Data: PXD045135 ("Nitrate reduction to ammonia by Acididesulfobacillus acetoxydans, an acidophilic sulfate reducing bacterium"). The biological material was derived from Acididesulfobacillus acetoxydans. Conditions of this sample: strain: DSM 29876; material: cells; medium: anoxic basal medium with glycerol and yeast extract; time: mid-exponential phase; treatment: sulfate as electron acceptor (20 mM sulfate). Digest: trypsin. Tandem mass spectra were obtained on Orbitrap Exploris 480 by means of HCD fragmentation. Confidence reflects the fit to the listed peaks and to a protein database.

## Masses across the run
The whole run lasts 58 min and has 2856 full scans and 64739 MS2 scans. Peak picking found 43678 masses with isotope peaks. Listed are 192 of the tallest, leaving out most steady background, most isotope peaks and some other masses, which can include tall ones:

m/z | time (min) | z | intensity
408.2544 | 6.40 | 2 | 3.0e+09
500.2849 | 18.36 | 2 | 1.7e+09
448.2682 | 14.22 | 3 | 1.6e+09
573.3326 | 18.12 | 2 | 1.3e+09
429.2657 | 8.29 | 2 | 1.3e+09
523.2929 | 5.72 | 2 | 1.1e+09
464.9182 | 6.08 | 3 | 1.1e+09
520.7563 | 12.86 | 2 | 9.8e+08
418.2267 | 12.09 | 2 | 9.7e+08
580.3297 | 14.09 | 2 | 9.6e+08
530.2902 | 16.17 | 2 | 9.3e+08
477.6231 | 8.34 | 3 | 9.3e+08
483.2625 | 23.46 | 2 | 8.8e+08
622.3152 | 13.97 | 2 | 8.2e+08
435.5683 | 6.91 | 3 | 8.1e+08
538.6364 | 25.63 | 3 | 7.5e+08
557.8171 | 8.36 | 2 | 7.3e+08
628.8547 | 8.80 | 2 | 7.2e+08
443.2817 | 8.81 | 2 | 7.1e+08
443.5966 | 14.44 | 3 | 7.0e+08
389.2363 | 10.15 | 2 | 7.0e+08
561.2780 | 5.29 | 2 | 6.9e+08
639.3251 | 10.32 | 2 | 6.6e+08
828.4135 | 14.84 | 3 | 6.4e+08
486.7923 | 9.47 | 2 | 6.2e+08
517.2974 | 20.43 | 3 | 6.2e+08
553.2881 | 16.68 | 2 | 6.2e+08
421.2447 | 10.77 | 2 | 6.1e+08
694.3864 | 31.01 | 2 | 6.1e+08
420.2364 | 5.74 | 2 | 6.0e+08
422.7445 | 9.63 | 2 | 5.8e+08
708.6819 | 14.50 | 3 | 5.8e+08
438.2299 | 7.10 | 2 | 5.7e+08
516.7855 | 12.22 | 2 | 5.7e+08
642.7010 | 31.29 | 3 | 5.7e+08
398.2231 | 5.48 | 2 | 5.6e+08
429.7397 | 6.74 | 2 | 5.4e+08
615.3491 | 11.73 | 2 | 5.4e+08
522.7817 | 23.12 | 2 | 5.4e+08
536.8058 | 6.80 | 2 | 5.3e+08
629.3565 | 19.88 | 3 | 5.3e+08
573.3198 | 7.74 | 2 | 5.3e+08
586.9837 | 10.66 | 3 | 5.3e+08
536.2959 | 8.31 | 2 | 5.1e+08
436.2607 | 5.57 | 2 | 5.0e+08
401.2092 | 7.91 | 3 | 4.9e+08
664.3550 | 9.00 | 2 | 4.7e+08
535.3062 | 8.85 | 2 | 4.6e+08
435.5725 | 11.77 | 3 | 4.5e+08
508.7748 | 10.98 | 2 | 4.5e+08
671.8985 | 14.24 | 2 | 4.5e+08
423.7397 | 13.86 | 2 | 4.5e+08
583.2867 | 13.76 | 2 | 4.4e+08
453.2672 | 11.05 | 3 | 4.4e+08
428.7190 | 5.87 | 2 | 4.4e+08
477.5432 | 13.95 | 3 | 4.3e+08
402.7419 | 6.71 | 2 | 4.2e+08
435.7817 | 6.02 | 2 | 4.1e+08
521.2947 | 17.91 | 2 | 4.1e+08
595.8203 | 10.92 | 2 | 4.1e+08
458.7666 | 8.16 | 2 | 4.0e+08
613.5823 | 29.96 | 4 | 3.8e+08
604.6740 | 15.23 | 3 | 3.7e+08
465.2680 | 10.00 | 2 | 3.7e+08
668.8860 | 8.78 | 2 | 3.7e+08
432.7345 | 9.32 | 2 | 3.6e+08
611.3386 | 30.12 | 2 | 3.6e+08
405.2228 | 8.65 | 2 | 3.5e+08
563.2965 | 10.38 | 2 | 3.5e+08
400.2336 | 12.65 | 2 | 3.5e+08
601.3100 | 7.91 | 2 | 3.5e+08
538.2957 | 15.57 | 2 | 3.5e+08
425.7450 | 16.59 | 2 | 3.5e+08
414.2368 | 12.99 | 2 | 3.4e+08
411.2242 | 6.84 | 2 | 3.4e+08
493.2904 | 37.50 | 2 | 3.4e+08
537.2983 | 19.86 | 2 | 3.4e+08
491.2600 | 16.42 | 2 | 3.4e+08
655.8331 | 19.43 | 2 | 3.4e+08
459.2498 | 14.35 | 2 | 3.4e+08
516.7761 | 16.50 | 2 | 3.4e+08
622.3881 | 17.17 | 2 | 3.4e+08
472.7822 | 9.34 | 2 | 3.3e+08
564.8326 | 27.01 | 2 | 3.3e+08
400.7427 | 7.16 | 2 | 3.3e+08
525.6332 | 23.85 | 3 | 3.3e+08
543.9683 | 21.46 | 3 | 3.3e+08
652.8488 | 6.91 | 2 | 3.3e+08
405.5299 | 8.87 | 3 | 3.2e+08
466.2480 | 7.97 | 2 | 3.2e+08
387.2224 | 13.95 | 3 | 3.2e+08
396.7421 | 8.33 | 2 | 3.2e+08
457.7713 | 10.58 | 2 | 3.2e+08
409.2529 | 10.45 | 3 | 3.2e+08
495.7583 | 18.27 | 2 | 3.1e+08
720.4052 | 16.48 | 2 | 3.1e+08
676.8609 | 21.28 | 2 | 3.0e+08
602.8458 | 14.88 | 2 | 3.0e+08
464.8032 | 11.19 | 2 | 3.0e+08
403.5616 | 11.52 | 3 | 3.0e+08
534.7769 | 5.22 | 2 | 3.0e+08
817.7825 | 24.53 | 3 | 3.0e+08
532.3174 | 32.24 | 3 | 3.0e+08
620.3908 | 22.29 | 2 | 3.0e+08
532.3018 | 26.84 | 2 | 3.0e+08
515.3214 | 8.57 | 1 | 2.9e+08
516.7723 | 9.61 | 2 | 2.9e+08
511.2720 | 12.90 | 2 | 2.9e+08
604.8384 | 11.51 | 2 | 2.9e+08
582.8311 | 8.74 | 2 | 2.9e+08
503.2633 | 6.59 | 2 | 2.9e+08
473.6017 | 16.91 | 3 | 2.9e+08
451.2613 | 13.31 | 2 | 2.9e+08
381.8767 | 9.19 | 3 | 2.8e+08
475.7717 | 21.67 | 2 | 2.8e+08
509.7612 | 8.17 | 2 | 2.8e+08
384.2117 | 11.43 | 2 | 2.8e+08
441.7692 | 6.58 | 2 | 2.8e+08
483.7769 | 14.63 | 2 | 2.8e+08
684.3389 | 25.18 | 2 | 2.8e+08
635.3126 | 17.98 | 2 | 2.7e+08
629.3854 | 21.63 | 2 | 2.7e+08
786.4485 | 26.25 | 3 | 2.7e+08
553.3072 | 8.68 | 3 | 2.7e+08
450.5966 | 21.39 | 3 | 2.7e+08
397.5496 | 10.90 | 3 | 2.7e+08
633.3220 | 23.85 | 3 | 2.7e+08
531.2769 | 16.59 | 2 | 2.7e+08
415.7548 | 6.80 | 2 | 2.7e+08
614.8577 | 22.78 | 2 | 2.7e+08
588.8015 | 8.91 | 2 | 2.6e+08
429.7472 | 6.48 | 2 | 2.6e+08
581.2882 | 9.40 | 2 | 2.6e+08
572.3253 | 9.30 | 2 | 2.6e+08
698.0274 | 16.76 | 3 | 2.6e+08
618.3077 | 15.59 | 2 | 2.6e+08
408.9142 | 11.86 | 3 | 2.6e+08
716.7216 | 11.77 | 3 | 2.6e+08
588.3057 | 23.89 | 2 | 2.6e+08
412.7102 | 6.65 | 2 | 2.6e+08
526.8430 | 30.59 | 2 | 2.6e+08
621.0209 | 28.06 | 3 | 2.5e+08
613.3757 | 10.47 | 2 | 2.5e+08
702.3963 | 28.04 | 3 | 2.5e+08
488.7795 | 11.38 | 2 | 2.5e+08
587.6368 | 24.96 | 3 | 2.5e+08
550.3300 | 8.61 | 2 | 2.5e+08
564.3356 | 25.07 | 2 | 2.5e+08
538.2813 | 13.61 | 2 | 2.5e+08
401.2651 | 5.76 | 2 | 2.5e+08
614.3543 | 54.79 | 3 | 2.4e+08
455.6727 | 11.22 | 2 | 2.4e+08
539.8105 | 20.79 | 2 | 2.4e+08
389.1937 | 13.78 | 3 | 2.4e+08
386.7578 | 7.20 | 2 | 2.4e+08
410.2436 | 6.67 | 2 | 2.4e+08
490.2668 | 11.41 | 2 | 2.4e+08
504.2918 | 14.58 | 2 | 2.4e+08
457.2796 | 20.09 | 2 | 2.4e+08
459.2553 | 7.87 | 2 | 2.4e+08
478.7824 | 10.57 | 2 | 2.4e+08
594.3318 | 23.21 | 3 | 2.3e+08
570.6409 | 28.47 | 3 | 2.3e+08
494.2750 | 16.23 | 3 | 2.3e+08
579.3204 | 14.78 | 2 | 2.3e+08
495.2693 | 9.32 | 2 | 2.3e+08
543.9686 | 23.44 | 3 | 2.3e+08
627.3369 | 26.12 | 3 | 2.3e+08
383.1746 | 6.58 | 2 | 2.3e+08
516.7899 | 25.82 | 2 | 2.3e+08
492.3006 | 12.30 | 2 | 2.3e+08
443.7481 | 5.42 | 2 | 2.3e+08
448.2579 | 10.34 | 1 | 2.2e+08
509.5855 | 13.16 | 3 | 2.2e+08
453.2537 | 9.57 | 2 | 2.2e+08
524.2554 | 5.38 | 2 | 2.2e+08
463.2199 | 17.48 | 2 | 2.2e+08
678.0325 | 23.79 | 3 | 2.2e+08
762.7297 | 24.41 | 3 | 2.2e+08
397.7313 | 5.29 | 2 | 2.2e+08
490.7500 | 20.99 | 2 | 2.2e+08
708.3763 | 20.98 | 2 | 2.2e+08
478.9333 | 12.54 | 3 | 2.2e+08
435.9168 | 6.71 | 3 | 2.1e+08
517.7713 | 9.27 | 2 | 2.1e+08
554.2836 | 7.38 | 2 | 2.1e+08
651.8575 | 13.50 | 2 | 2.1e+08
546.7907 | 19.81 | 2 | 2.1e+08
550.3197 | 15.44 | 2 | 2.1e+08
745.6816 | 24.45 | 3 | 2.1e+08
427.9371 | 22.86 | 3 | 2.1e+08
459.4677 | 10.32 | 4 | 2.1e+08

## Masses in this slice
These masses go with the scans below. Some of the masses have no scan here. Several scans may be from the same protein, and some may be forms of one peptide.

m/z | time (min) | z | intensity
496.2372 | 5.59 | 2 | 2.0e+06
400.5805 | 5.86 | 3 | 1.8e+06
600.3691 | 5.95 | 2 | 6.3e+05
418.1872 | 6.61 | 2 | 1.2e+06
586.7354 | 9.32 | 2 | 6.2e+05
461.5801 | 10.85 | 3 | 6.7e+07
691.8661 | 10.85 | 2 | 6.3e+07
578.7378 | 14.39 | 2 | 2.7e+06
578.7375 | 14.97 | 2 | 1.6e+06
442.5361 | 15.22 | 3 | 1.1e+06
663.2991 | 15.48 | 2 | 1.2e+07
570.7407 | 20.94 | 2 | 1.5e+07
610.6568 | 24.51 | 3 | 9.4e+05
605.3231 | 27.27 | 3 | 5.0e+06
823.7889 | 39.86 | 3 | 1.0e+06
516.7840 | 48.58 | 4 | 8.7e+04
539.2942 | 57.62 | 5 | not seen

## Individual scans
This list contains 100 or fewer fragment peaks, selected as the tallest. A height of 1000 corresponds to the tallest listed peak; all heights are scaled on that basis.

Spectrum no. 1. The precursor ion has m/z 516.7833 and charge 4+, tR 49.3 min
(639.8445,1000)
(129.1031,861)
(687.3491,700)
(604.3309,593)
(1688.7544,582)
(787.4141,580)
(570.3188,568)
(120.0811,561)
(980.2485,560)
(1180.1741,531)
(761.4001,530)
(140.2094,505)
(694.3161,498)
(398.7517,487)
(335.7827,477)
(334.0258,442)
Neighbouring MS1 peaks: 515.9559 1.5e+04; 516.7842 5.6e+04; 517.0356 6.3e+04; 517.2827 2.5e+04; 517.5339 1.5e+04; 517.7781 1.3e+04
Proposed sequence: no confident match

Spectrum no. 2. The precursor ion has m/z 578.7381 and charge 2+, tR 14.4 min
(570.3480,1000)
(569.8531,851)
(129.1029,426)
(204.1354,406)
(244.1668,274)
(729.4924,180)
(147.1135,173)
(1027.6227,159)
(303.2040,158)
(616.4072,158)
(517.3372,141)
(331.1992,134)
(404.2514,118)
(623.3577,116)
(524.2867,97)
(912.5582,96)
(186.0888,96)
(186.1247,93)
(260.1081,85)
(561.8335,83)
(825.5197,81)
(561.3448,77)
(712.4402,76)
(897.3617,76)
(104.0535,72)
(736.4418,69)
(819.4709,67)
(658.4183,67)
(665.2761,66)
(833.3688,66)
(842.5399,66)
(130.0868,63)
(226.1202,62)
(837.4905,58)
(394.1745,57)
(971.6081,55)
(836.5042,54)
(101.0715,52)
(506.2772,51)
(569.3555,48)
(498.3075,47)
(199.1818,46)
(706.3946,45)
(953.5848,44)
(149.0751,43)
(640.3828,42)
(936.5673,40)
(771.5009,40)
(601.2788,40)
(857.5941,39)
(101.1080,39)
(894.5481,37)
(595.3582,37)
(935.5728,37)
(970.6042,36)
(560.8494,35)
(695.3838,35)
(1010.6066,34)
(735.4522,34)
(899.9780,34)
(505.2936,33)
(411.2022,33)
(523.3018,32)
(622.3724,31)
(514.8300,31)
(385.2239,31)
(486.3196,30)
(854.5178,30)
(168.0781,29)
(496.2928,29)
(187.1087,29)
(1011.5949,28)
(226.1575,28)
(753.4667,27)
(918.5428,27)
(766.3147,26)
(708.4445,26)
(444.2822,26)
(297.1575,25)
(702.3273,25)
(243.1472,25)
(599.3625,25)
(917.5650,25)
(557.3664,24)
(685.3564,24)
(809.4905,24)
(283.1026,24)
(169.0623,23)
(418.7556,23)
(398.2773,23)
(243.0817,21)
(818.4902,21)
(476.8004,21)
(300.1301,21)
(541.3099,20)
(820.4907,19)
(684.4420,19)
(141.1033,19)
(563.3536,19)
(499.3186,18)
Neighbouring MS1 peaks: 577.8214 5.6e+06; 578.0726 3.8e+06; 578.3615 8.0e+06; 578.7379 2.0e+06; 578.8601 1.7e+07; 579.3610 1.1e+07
Proposed sequence: MQMTPMDM(ox)R
Reliability: possible, 50%
Competing matches: MQMTPM(ox)DMR [unlikely, 35%]
Localization is not certain.
Source protein: DivIVA family (DEACI_0171, A0A8S0X6X7)
Peak identities (first sequence): Q immonium 101.0715; M immonium 104.0535; b2-NH3 243.0817; b2 260.1081; y5-CH4SO 601.2788; y5 665.2761; y6-CH4SO 702.3273; y6 766.3147; y7-CH4SO 833.3688; y7 897.3617
Probable co-eluting peptide: KGQAITLISPK (2+), giving y1 147.1135; b2 186.1247; y2 244.1668; y3 331.1992; y4 444.2822; y5 557.3664; y6 658.4183; b7 712.4402; y7 771.5009; b8 825.5197; y8 842.5399

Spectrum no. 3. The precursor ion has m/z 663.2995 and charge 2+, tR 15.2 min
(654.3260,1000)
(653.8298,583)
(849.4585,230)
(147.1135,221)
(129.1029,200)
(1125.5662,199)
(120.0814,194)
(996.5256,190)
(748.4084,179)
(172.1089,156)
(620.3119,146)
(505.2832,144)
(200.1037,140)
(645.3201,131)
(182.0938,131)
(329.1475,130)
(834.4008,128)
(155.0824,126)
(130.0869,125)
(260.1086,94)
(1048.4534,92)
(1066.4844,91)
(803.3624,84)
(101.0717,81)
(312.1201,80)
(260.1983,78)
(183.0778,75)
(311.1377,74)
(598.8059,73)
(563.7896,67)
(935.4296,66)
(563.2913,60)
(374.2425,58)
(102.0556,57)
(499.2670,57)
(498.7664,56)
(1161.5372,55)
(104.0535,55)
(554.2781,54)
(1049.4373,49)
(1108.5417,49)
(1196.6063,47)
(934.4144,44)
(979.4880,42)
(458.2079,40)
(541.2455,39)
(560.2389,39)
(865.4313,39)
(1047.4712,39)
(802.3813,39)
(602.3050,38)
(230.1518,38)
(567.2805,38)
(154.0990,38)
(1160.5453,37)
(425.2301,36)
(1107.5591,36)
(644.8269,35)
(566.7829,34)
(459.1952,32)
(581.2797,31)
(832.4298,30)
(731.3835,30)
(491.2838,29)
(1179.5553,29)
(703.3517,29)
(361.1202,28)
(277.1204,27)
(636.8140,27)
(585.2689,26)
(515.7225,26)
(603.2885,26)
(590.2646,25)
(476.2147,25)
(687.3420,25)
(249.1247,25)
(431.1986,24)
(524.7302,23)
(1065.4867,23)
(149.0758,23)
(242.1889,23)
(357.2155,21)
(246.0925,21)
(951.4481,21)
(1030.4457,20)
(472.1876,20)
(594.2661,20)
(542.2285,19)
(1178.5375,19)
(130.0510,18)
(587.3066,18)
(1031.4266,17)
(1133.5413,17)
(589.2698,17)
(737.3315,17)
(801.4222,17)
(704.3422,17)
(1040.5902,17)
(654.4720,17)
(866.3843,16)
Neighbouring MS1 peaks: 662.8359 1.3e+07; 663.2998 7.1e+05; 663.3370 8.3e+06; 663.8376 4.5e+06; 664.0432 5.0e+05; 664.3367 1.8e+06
Proposed sequence: MQMTPMDMRGK
Reliability: probable, 90%
Source protein: DivIVA family (DEACI_0171, A0A8S0X6X7)
Peak identities: Q immonium 101.0717; M immonium 104.0535; y1-H2O 129.1029; y1-NH3 130.0869; y1 147.1135; b2 260.1086; y4 491.2838; y9-H2O++ 524.7302; y5-NH3 589.2698; y6 737.3315; y7 834.4008; y8 935.4296; y9-H2O 1048.4534; y9-NH3 1049.4373; y9 1066.4844
Probable co-eluting peptide: QAEFTKDMNLK (2+), giving b2 200.1037; y2 260.1983; b3 329.1475; y3 374.2425; b4 476.2147; y4 505.2832; y5 620.3119; y6 748.4084; y7 849.4585; y8 996.5256; y9 1125.5662; y10 1196.6063

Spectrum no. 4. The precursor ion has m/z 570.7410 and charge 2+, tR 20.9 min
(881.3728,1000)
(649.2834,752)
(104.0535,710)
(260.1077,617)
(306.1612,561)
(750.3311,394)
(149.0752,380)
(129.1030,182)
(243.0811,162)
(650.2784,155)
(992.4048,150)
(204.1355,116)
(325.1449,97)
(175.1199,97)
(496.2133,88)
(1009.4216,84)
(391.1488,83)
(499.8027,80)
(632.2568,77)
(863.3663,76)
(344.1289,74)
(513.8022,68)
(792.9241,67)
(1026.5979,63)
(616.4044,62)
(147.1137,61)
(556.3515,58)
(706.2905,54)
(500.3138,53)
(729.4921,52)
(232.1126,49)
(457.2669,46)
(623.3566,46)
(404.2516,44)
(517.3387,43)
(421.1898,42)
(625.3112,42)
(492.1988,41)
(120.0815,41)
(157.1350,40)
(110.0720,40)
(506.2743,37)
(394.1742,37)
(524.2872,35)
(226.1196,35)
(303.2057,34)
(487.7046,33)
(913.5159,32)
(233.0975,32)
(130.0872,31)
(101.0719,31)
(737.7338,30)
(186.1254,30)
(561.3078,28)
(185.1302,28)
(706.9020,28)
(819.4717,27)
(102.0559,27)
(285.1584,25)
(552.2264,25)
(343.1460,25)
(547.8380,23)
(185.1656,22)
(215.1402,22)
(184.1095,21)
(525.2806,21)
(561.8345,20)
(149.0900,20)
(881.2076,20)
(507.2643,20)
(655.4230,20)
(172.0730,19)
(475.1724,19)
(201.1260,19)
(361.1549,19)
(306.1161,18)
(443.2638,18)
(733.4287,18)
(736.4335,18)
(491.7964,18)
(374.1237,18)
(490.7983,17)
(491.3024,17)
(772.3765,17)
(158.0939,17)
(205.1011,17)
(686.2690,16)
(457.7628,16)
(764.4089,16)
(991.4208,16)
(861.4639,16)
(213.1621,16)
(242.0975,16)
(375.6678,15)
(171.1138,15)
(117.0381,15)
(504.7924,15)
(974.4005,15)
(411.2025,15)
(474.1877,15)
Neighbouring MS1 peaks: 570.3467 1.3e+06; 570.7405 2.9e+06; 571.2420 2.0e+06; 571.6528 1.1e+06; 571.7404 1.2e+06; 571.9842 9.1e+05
Compared with scan 3, this peptide measures about 185.12 Da lighter. Recurring here: that scan's b2. Shifted by that mass: scan 3's y4 to 306.1612 (y2 here), y6 to 552.2264 (y4 here), y7 to 649.2834 (y5 here), y9 to 881.3728 (y7 here).
Proposed sequence: MQMTPMDMR
Reliability: confident, 99%
Source protein: DivIVA family (DEACI_0171, A0A8S0X6X7)
Peak identities: Q immonium 101.0719; M immonium 104.0535; y1-NH3 158.0939; y1 175.1199; int(MT-CO) 205.1011; a2 232.1126; int(MT) 233.0975; b2-H2O 242.0975; b2-NH3 243.0811; b2 260.1077; y2 306.1612; y5++ 325.1449; int(QMT-H2O) 343.1460; int(PMD) 344.1289; int(QMT) 361.1549; b3-NH3 374.1237; y6++ 375.6678; b3 391.1488; y3 421.1898; b4-H2O 474.1877; b4-NH3 475.1724; b4 492.1988; y8-H2O++ 496.2133; y4 552.2264; y5-NH3 632.2568; y5 649.2834; y6 750.3311; y7-H2O 863.3663; y7 881.3728; y8-H2O 991.4208; y8-NH3 992.4048

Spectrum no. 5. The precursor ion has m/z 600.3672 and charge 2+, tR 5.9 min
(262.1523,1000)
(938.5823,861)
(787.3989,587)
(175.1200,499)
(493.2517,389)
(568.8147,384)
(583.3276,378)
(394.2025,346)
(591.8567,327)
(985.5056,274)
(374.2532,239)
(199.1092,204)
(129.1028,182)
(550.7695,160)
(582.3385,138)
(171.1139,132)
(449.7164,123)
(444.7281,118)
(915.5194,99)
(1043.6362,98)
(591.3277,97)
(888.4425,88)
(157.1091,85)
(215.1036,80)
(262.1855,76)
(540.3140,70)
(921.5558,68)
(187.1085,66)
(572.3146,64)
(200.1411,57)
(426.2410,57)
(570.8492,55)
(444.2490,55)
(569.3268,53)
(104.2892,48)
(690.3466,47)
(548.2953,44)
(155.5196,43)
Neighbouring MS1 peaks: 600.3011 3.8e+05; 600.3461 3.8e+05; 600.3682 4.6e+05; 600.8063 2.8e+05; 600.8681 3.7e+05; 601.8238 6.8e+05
Proposed sequence: RKPSIIKDSR
Reliability: probable, 90%
Source protein: Signal recognition particle protein (ffh, A0A8S0XCP6)
Peak identities: y1-H2O 157.1091; y1 175.1200; y2 262.1523; int(IKDS) 444.2490; p-NH3++ 591.8567; b8-NH3 921.5558; b8 938.5823

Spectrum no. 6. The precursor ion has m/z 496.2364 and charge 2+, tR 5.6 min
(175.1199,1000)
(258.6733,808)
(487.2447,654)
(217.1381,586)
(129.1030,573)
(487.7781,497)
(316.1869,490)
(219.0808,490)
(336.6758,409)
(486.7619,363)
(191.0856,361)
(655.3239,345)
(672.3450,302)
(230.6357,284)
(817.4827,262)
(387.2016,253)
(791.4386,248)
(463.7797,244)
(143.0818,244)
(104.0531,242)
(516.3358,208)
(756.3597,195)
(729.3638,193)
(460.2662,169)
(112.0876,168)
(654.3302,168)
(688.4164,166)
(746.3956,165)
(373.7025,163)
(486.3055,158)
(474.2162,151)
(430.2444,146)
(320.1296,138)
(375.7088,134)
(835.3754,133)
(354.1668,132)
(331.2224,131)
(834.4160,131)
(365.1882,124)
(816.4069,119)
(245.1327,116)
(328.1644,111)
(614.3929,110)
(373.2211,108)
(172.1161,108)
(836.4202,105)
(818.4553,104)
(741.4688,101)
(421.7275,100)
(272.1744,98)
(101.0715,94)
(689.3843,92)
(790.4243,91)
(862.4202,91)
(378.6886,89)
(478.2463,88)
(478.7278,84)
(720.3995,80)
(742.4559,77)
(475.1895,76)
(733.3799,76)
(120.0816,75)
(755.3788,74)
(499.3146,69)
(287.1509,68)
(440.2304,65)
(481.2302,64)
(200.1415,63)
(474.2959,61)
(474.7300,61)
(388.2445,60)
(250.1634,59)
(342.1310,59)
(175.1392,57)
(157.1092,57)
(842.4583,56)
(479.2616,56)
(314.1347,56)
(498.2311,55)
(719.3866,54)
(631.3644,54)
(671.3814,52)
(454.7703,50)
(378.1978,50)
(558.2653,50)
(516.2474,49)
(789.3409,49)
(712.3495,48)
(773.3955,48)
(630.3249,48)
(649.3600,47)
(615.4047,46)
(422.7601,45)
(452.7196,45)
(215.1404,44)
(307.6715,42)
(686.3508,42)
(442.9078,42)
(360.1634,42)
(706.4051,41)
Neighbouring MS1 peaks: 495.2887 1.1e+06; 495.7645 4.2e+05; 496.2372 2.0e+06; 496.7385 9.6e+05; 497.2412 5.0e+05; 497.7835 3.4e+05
Proposed sequence: SMTPDERR
Reliability: confident, 99%
Source protein: Signal recognition particle protein (ffh, A0A8S0XCP6)
Peak identities: M immonium 104.0531; R-NH3 immonium 112.0876; y1-H2O 157.1092; y1 175.1199; a2 191.0856; b2 219.0808; int(TPD) 314.1347; b3 320.1296; y5-NH3++ 328.1644; y2 331.2224; y5++ 336.6758; int(PDE) 342.1310; y6-H2O++ 378.1978; y6-NH3++ 378.6886; y6++ 387.2016; y7++ 452.7196; y3 460.2662; int(PDER) 498.2311; y4-NH3 558.2653; y5-H2O 654.3302; y5-NH3 655.3239; y5 672.3450; y6-H2O 755.3788; y6-NH3 756.3597; y6 773.3955

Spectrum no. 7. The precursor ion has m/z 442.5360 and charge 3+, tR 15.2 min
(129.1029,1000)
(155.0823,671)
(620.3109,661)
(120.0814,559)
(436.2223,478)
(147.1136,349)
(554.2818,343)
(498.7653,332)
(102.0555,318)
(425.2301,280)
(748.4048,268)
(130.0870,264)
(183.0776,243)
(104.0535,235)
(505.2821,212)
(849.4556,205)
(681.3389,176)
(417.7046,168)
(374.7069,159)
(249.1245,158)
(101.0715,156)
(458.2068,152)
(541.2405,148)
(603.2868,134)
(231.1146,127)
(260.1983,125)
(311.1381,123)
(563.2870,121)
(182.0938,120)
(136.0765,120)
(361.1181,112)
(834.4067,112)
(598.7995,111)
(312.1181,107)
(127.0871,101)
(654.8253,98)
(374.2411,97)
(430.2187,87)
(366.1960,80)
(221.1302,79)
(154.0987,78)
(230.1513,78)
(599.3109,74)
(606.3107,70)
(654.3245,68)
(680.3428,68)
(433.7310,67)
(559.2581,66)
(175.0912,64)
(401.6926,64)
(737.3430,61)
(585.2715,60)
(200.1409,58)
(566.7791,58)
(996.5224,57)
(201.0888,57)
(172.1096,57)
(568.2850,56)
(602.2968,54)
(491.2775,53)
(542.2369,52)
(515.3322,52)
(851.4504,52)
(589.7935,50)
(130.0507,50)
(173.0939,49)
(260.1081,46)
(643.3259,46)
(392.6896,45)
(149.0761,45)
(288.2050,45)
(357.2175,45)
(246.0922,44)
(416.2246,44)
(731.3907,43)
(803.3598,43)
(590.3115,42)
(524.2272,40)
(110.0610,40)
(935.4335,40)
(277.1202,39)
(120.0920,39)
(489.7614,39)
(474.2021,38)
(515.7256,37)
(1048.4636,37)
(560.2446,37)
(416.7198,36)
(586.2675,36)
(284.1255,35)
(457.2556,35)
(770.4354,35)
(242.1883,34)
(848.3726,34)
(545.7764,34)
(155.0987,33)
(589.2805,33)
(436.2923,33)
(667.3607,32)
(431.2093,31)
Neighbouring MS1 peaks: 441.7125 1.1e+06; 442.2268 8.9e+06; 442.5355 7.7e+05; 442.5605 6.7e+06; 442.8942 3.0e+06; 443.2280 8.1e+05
The same neutral mass as scan 3, in a different charge state and at about the same time. The peaks in common include scan 3's b2, y1, y4, y6, y7 and y8.
Proposed sequence: MQMTPMDMRGK
Reliability: probable, 90%
Source protein: DivIVA family (DEACI_0171, A0A8S0X6X7)
Peak identities: Q immonium 101.0715; M immonium 104.0535; y1-H2O 129.1029; y1-NH3 130.0870; y1 147.1136; y3-NH3++ 172.1096; b2 260.1081; y7++ 417.7046; y4 491.2775; y5-NH3 589.2805; y5 606.3107; y6 737.3430; y7 834.4067; y8 935.4335; y9-H2O 1048.4636
Probable co-eluting peptide: QAEFTKDMNLK (3+), giving y2 260.1983; y3 374.2411; y4 505.2821; y5 620.3109; y6 748.4048; y7 849.4556; y8 996.5224

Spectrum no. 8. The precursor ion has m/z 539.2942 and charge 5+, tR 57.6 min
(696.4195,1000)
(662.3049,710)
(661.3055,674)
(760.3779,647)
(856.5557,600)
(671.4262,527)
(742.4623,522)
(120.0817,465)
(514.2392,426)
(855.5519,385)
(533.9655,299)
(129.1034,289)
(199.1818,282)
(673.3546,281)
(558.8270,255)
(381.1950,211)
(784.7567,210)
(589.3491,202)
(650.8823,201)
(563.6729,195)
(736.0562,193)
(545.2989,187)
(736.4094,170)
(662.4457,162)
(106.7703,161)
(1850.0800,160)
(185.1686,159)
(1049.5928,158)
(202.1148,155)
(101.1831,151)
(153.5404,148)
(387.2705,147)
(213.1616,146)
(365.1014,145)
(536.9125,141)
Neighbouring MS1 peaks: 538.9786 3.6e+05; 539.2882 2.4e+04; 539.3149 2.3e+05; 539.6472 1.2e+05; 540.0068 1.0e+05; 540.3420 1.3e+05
Proposed sequence: no confident match
Part of the spectrum fits: RGDGQFVLAGNIIVR (3+), giving y3 387.2705; b5 514.2392; b6 661.3055; y7 742.4623; b7 760.3779

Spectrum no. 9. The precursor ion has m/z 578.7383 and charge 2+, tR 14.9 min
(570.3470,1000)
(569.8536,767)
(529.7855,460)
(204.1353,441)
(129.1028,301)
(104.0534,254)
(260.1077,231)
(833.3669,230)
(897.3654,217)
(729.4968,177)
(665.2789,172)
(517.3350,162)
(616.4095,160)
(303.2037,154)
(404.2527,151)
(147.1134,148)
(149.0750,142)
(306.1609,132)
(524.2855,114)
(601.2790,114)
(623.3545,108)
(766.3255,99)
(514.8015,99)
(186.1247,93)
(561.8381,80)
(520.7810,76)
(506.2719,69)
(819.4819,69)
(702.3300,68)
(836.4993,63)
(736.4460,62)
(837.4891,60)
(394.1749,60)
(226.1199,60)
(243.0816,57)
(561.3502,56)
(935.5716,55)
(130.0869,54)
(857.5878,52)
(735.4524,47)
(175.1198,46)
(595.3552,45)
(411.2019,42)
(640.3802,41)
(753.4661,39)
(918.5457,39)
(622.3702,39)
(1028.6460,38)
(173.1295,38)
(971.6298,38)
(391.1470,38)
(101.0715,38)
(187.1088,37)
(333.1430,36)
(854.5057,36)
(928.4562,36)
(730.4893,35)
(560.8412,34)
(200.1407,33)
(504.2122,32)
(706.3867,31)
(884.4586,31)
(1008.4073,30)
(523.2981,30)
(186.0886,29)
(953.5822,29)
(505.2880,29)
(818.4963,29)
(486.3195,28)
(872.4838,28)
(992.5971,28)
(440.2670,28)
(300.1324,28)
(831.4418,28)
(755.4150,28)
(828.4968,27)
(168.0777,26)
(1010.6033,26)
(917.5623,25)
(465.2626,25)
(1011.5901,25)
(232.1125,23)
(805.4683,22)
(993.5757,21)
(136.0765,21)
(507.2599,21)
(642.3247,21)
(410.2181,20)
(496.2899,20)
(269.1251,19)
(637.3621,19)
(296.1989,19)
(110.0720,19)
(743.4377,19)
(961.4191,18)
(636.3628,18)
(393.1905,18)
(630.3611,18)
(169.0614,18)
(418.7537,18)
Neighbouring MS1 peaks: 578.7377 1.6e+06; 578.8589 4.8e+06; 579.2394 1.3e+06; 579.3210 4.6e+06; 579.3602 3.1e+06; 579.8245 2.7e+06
Against scan 4, this peptide measures about 15.99 Da heavier. The peaks in common include scan 4's b2, b3, y1 and y2. Moved by the same mass, divided by the ion's charge: scan 4's y5 to 665.2789, y5++ to 333.1430, y6 to 766.3255, y7 to 897.3654.
Proposed sequence: MQMTPM(ox)DMR
Reliability: confident, 98%
Source protein: DivIVA family (DEACI_0171, A0A8S0X6X7)
Peak identities: Q immonium 101.0715; M immonium 104.0534; y1 175.1198; a2 232.1125; b2-NH3 243.0816; b2 260.1077; y2 306.1609; y5++ 333.1430; b3 391.1470; y8-H2O++ 504.2122; y5-CH4SO 601.2790; y5 665.2789; y6-CH4SO 702.3300; y6 766.3255; y7-CH4SO 833.3669; y7 897.3654; y8-NH3 1008.4073
Probable co-eluting peptide: QGNKLVLTVGK (2+), giving y1 147.1134; b2 186.0886; y2 204.1353; b3 300.1324; y3 303.2037; y4 404.2527; y5 517.3350; y6 616.4095; b6 640.3802; b7 753.4661; y8 857.5878; b9 953.5822; y9 971.6298; b10 1010.6033; y10 1028.6460

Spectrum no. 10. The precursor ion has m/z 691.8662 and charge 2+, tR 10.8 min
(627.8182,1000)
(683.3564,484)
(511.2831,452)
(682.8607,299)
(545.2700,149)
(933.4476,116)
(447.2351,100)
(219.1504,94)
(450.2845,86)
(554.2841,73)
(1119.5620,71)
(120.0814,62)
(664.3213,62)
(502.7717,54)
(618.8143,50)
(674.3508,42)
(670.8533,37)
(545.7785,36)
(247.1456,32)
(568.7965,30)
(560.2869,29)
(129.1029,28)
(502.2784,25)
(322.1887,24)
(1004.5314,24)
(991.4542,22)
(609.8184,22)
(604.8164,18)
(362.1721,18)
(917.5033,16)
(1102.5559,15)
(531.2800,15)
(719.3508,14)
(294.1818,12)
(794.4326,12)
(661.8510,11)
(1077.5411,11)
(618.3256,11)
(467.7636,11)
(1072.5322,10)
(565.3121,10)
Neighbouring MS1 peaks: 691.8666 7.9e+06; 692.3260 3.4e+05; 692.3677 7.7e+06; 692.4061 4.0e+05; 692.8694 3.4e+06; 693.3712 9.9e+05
Proposed sequence: FVDSGGRVDRFK
Reliability: confident, 99%
Source protein: Large ribosomal subunit protein bL31 (rpmE, A0A8S0W1R1)
Peak identities: F immonium 120.0814; y1-H2O 129.1029; a2 219.1504; b2 247.1456; y2 294.1818; b3 362.1721; y3 450.2845; y8++ 467.7636; y9-H2O++ 502.2784; y9-NH3++ 502.7717; y9++ 511.2831; y10-NH3++ 560.2869; y4 565.3121; y10++ 568.7965; y11-NH3++ 609.8184; y11++ 618.3256; b11++ 618.8143; p-H2O++ 682.8607; p-NH3++ 683.3564; b7 719.3508; y8-NH3 917.5033; b9 933.4476; y9-NH3 1004.5314; b10-NH3 1072.5322; y10-NH3 1119.5620

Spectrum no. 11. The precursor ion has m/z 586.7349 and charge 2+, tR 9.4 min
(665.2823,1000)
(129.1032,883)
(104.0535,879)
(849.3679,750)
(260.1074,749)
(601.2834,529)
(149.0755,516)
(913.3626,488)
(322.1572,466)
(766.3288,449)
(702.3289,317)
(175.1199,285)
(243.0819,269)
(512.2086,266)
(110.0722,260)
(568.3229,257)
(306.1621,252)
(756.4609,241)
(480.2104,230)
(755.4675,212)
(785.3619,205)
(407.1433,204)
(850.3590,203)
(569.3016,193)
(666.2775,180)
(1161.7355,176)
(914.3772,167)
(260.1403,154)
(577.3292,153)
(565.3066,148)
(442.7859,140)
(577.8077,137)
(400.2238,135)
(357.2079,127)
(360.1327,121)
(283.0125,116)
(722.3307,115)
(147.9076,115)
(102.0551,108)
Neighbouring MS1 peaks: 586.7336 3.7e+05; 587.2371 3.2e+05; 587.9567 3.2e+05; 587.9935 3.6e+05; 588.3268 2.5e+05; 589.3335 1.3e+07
Against scan 9, this peptide measures about 15.99 Da heavier. Recurring here: that scan's b2, y1, y5 and y6. Shifted by that mass: scan 9's b3 to 407.1433, y2 to 322.1572, y7 to 913.3626.
Proposed sequence: MQM(ox)TPMDM(ox)R
Reliability: likely, 65%
Competing matches: MQM(ox)TPM(ox)DMR [unlikely, 30%]
Localization is not certain.
Source protein: DivIVA family (DEACI_0171, A0A8S0X6X7)
Peak identities (first sequence): M immonium 104.0535; y1 175.1199; b2-NH3 243.0819; b2 260.1074; y2 322.1572; b3 407.1433; y8-H2O++ 512.2086; y5-CH4SO 601.2834; y5 665.2823; y6-CH4SO 702.3289; y6 766.3288; y7-CH4SO 849.3679; y7 913.3626

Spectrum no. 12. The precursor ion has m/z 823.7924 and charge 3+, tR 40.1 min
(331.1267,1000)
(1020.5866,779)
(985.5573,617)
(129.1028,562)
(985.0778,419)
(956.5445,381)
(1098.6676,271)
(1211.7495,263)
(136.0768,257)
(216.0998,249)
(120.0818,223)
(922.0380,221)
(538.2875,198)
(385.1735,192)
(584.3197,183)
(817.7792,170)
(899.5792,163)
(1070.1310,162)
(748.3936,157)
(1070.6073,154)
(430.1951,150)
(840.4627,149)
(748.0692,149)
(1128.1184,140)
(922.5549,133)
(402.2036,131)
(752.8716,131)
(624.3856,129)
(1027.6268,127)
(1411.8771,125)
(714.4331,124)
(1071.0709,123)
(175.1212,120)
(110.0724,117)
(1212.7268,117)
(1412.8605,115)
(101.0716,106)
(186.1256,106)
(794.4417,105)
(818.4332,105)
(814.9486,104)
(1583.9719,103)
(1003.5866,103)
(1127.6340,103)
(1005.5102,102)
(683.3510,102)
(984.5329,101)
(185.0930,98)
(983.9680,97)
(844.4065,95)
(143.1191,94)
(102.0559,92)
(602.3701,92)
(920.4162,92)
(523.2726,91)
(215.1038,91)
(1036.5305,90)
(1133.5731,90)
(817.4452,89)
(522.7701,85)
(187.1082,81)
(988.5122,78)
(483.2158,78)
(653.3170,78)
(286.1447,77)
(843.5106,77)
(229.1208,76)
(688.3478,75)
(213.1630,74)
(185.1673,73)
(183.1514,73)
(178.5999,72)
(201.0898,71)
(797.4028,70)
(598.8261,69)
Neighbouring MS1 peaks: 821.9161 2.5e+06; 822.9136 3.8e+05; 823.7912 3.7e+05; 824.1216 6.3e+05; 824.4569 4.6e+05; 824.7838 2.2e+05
Proposed sequence: no peptide assigned

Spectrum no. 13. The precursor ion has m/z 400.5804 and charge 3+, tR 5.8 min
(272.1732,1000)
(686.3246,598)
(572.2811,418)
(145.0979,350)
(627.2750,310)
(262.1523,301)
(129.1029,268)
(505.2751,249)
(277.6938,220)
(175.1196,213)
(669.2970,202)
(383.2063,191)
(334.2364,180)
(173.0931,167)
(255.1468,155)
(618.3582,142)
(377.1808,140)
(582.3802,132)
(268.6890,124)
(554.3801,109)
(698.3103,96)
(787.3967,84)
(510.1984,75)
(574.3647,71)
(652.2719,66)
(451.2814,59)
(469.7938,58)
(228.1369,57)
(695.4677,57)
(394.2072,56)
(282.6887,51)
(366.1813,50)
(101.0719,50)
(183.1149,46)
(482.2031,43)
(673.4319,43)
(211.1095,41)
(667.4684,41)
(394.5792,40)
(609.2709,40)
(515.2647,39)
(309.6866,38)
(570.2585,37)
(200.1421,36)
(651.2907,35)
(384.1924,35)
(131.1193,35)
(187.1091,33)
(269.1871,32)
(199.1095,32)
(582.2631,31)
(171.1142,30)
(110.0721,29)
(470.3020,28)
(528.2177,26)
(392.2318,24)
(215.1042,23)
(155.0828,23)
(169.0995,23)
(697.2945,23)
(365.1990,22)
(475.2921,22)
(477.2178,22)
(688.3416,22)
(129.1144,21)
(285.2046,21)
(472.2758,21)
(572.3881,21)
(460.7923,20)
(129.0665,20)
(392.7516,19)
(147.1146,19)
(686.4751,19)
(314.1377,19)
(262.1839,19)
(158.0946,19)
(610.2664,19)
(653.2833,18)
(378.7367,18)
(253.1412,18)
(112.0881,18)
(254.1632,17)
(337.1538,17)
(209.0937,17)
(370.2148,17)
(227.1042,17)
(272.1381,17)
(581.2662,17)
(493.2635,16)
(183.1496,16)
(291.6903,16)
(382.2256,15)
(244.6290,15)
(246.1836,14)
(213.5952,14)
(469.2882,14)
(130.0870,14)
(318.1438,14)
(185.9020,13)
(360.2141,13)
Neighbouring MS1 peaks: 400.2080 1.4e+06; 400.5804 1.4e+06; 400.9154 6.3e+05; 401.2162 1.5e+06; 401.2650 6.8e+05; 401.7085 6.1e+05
Proposed sequence: RKPSIIKDSR
Reliability: confident, 99%
Source protein: Signal recognition particle protein (ffh, A0A8S0XCP6)
Peak identities: R-NH3 immonium 112.0881; a1 129.1144; y1-NH3 158.0946; y1 175.1196; y4-NH3++ 244.6290; y4++ 253.1412; y2 262.1523; b5-H2O++ 282.6887; b2 285.2046; b5++ 291.6903; y5++ 309.6866; y3 377.1808; p-H2O+++ 394.5792; b4-H2O 451.2814; b8-H2O++ 460.7923; b4 469.2882; b8++ 469.7938; int(IIKD) 470.3020; y4 505.2751; a5 554.3801; b5 582.3802; y5 618.3582; a6 667.4684; b6 695.4677
Probable co-eluting peptide: TAGGEEHV (2+), giving b2 173.0931; y2 255.1468; y3 384.1924; y5 570.2585; y6 627.2750; y7 698.3103

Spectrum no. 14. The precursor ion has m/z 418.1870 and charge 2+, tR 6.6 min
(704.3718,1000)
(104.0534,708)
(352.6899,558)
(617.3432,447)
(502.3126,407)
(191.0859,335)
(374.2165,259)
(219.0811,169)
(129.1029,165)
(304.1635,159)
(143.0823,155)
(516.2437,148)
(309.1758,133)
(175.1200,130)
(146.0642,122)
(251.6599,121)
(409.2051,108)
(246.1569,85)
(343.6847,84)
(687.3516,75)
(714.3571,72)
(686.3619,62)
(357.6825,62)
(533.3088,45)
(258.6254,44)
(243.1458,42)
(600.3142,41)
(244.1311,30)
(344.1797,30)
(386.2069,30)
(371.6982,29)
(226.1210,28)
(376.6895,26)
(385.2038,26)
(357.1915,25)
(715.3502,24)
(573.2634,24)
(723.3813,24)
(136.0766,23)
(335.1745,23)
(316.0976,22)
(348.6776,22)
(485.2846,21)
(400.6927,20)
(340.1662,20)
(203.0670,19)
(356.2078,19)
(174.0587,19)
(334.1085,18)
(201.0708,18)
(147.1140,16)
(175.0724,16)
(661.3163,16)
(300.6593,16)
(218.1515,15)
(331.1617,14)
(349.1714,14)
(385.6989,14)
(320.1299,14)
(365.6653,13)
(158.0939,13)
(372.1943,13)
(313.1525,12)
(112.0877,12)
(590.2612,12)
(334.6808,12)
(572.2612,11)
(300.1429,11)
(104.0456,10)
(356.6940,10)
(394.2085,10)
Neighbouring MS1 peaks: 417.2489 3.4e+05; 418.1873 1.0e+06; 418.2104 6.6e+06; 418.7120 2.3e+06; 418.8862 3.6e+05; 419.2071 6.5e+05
Relative to scan 6, this peptide measures about 156.10 Da lighter. Shared peaks include scan 6's b2, b3 and y1. Moved by the same mass, divided by the ion's charge: scan 6's y3 to 304.1635 (y2 here), y5 to 516.2437 (y4 here), y5++ to 258.6254 (y4++ here).
Proposed sequence: SMTPDER
Reliability: probable, 90%
Source protein: Signal recognition particle protein (ffh, A0A8S0XCP6)
Peak identities: M immonium 104.0534; R-NH3 immonium 112.0877; y1-NH3 158.0939; y1 175.1200; a2 191.0859; b2-H2O 201.0708; b2 219.0811; y4++ 258.6254; y5-H2O++ 300.1429; y2 304.1635; b3 320.1299; y6-H2O++ 365.6653; y4 516.2437

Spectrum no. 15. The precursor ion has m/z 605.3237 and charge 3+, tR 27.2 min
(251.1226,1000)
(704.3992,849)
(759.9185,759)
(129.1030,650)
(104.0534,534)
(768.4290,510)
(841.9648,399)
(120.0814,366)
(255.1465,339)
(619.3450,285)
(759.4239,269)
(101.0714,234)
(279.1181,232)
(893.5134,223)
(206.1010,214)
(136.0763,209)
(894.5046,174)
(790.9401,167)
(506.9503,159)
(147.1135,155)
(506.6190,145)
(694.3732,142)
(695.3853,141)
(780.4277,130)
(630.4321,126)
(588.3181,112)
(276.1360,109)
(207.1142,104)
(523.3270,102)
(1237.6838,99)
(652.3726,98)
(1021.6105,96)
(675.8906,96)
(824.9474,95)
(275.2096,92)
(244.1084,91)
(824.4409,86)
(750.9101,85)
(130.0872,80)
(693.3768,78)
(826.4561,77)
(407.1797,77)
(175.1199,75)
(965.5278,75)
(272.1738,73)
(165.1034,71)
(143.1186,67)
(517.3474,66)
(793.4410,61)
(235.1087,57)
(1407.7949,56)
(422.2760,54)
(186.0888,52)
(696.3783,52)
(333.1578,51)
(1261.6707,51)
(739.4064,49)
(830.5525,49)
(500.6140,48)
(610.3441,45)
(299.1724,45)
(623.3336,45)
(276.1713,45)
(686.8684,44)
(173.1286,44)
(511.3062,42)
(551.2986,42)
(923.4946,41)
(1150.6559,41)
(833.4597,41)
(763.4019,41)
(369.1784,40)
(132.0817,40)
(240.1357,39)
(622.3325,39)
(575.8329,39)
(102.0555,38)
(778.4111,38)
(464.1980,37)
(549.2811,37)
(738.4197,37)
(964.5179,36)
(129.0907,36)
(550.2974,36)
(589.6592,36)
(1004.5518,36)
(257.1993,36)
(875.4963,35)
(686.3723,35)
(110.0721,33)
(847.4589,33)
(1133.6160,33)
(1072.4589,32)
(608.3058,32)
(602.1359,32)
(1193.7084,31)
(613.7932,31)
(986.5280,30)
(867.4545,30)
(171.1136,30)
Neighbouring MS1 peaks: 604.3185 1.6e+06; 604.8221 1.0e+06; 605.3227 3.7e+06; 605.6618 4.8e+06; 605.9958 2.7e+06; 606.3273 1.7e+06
Proposed sequence: MFQGLSEKLQETFKK
Reliability: confident, 99%
Source protein: Signal recognition particle protein (ffh, A0A8S0XCP6)
Peak identities: Q immonium 101.0714; E immonium 102.0555; M immonium 104.0534; F immonium 120.0814; y1-H2O 129.1030; y1-NH3 130.0872; int(GL-CO) 143.1186; y1 147.1135; int(GL) 171.1136; int(QG) 186.0888; a2 251.1226; y2-H2O 257.1993; y2 275.2096; int(FQ) 276.1360; int(FK) 276.1713; b2 279.1181; int(QGL) 299.1724; int(FQG) 333.1578; b3 407.1797; y3 422.2760; b4 464.1980; y8++ 511.3062; y4 523.3270; y9++ 575.8329; y10-H2O++ 610.3441; y10++ 619.3450; y5 652.3726; y11++ 675.8906; y12++ 704.3992; y13-H2O++ 759.4239; y13-NH3++ 759.9185; y6-NH3 763.4019; y13++ 768.4290; y6 780.4277; y14-NH3++ 833.4597; y14++ 841.9648; y7-H2O 875.4963; y7 893.5134; y8 1021.6105; y9-NH3 1133.6160; y9 1150.6559; y10 1237.6838; y12 1407.7949

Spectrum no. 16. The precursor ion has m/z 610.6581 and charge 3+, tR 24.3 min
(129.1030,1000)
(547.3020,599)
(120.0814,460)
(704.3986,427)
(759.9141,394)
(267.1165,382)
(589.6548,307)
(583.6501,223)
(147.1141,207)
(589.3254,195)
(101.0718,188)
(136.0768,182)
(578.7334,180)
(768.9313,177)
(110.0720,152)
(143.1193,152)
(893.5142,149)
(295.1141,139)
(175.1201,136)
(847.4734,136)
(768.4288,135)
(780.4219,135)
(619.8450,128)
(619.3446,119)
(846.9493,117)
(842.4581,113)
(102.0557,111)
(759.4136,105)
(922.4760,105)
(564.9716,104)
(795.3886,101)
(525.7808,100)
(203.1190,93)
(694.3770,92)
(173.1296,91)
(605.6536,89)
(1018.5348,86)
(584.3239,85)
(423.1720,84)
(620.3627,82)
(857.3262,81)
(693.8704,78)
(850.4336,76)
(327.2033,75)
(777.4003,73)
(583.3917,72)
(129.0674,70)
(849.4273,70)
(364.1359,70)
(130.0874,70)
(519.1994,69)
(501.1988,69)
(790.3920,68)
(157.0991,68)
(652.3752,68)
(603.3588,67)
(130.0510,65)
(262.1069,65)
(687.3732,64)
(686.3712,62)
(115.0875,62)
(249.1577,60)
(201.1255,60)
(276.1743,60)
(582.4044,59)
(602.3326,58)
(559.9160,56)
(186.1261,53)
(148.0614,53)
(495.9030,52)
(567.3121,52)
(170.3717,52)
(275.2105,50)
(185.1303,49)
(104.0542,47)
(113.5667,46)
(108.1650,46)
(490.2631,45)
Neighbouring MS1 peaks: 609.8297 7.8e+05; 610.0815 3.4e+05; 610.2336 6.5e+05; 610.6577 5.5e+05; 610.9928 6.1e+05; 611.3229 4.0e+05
Against scan 15, the neutral mass is about 16.00 Da heavier. Shared peaks include scan 15's y1, y2, y5, y6, y7, y10++, y12++ and y13++. Shifted by that mass: that scan's b2 to 295.1141, b3 to 423.1720.
Proposed sequence: M(ox)FQGLSEKLQETFKK
Reliability: confident, 99%
Source protein: Signal recognition particle protein (ffh, A0A8S0XCP6)
Peak identities: Q immonium 101.0718; E immonium 102.0557; M immonium 104.0542; F immonium 120.0814; y1-H2O 129.1030; y1-NH3 130.0874; y1 147.1141; a2 267.1165; y2 275.2105; b2 295.1141; b3 423.1720; b9++ 525.7808; y9-NH3++ 567.3121; p-CH4SO+++ 589.3254; p-CH4SO+++ iso1 589.6548; y10++ 619.3446; y10++ iso1 619.8450; y5 652.3752; y12++ 704.3986; y13-H2O++ 759.4136; y13-NH3++ 759.9141; y13++ 768.4288; y13++ iso1 768.9313; y6 780.4219; y7 893.5142

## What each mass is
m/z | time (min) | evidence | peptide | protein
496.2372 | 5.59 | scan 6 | SMTPDERR | ffh
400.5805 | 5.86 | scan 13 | RKPSIIKDSR | ffh
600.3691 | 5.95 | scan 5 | RKPSIIKDSR | ffh
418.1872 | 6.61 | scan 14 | SMTPDER | ffh
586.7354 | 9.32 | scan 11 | MQM(ox)TPMDM(ox)R (site uncertain) | DivIVA family (A0A8S0X6X7)
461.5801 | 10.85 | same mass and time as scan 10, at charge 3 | FVDSGGRVDRFK | rpmE
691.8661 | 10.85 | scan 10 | FVDSGGRVDRFK | rpmE
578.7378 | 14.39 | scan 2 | MQMTPMDM(ox)R (site uncertain) | DivIVA family (A0A8S0X6X7)
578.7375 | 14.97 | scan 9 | MQMTPM(ox)DMR | DivIVA family (A0A8S0X6X7)
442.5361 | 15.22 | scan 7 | MQMTPMDMRGK | DivIVA family (A0A8S0X6X7)
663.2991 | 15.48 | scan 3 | MQMTPMDMRGK | DivIVA family (A0A8S0X6X7)
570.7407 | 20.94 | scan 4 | MQMTPMDMR | DivIVA family (A0A8S0X6X7)
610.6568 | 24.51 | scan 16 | M(ox)FQGLSEKLQETFKK | ffh
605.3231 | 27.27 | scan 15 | MFQGLSEKLQETFKK | ffh
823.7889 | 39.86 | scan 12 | unknown | -
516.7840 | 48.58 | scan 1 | unknown | -
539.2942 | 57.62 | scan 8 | unknown | -

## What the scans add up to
- Scans 2, 3, 4, 7, 9 and 11: 2 peptides of DivIVA family (DEACI_0171, A0A8S0X6X7). These scans cover residues 1-11 of its 153 residues.
- Scans 5, 6, 13, 14, 15 and 16: 4 peptides of Signal recognition particle protein (ffh, A0A8S0XCP6). These scans cover residues 1-15 and 377-393 of its 448 residues.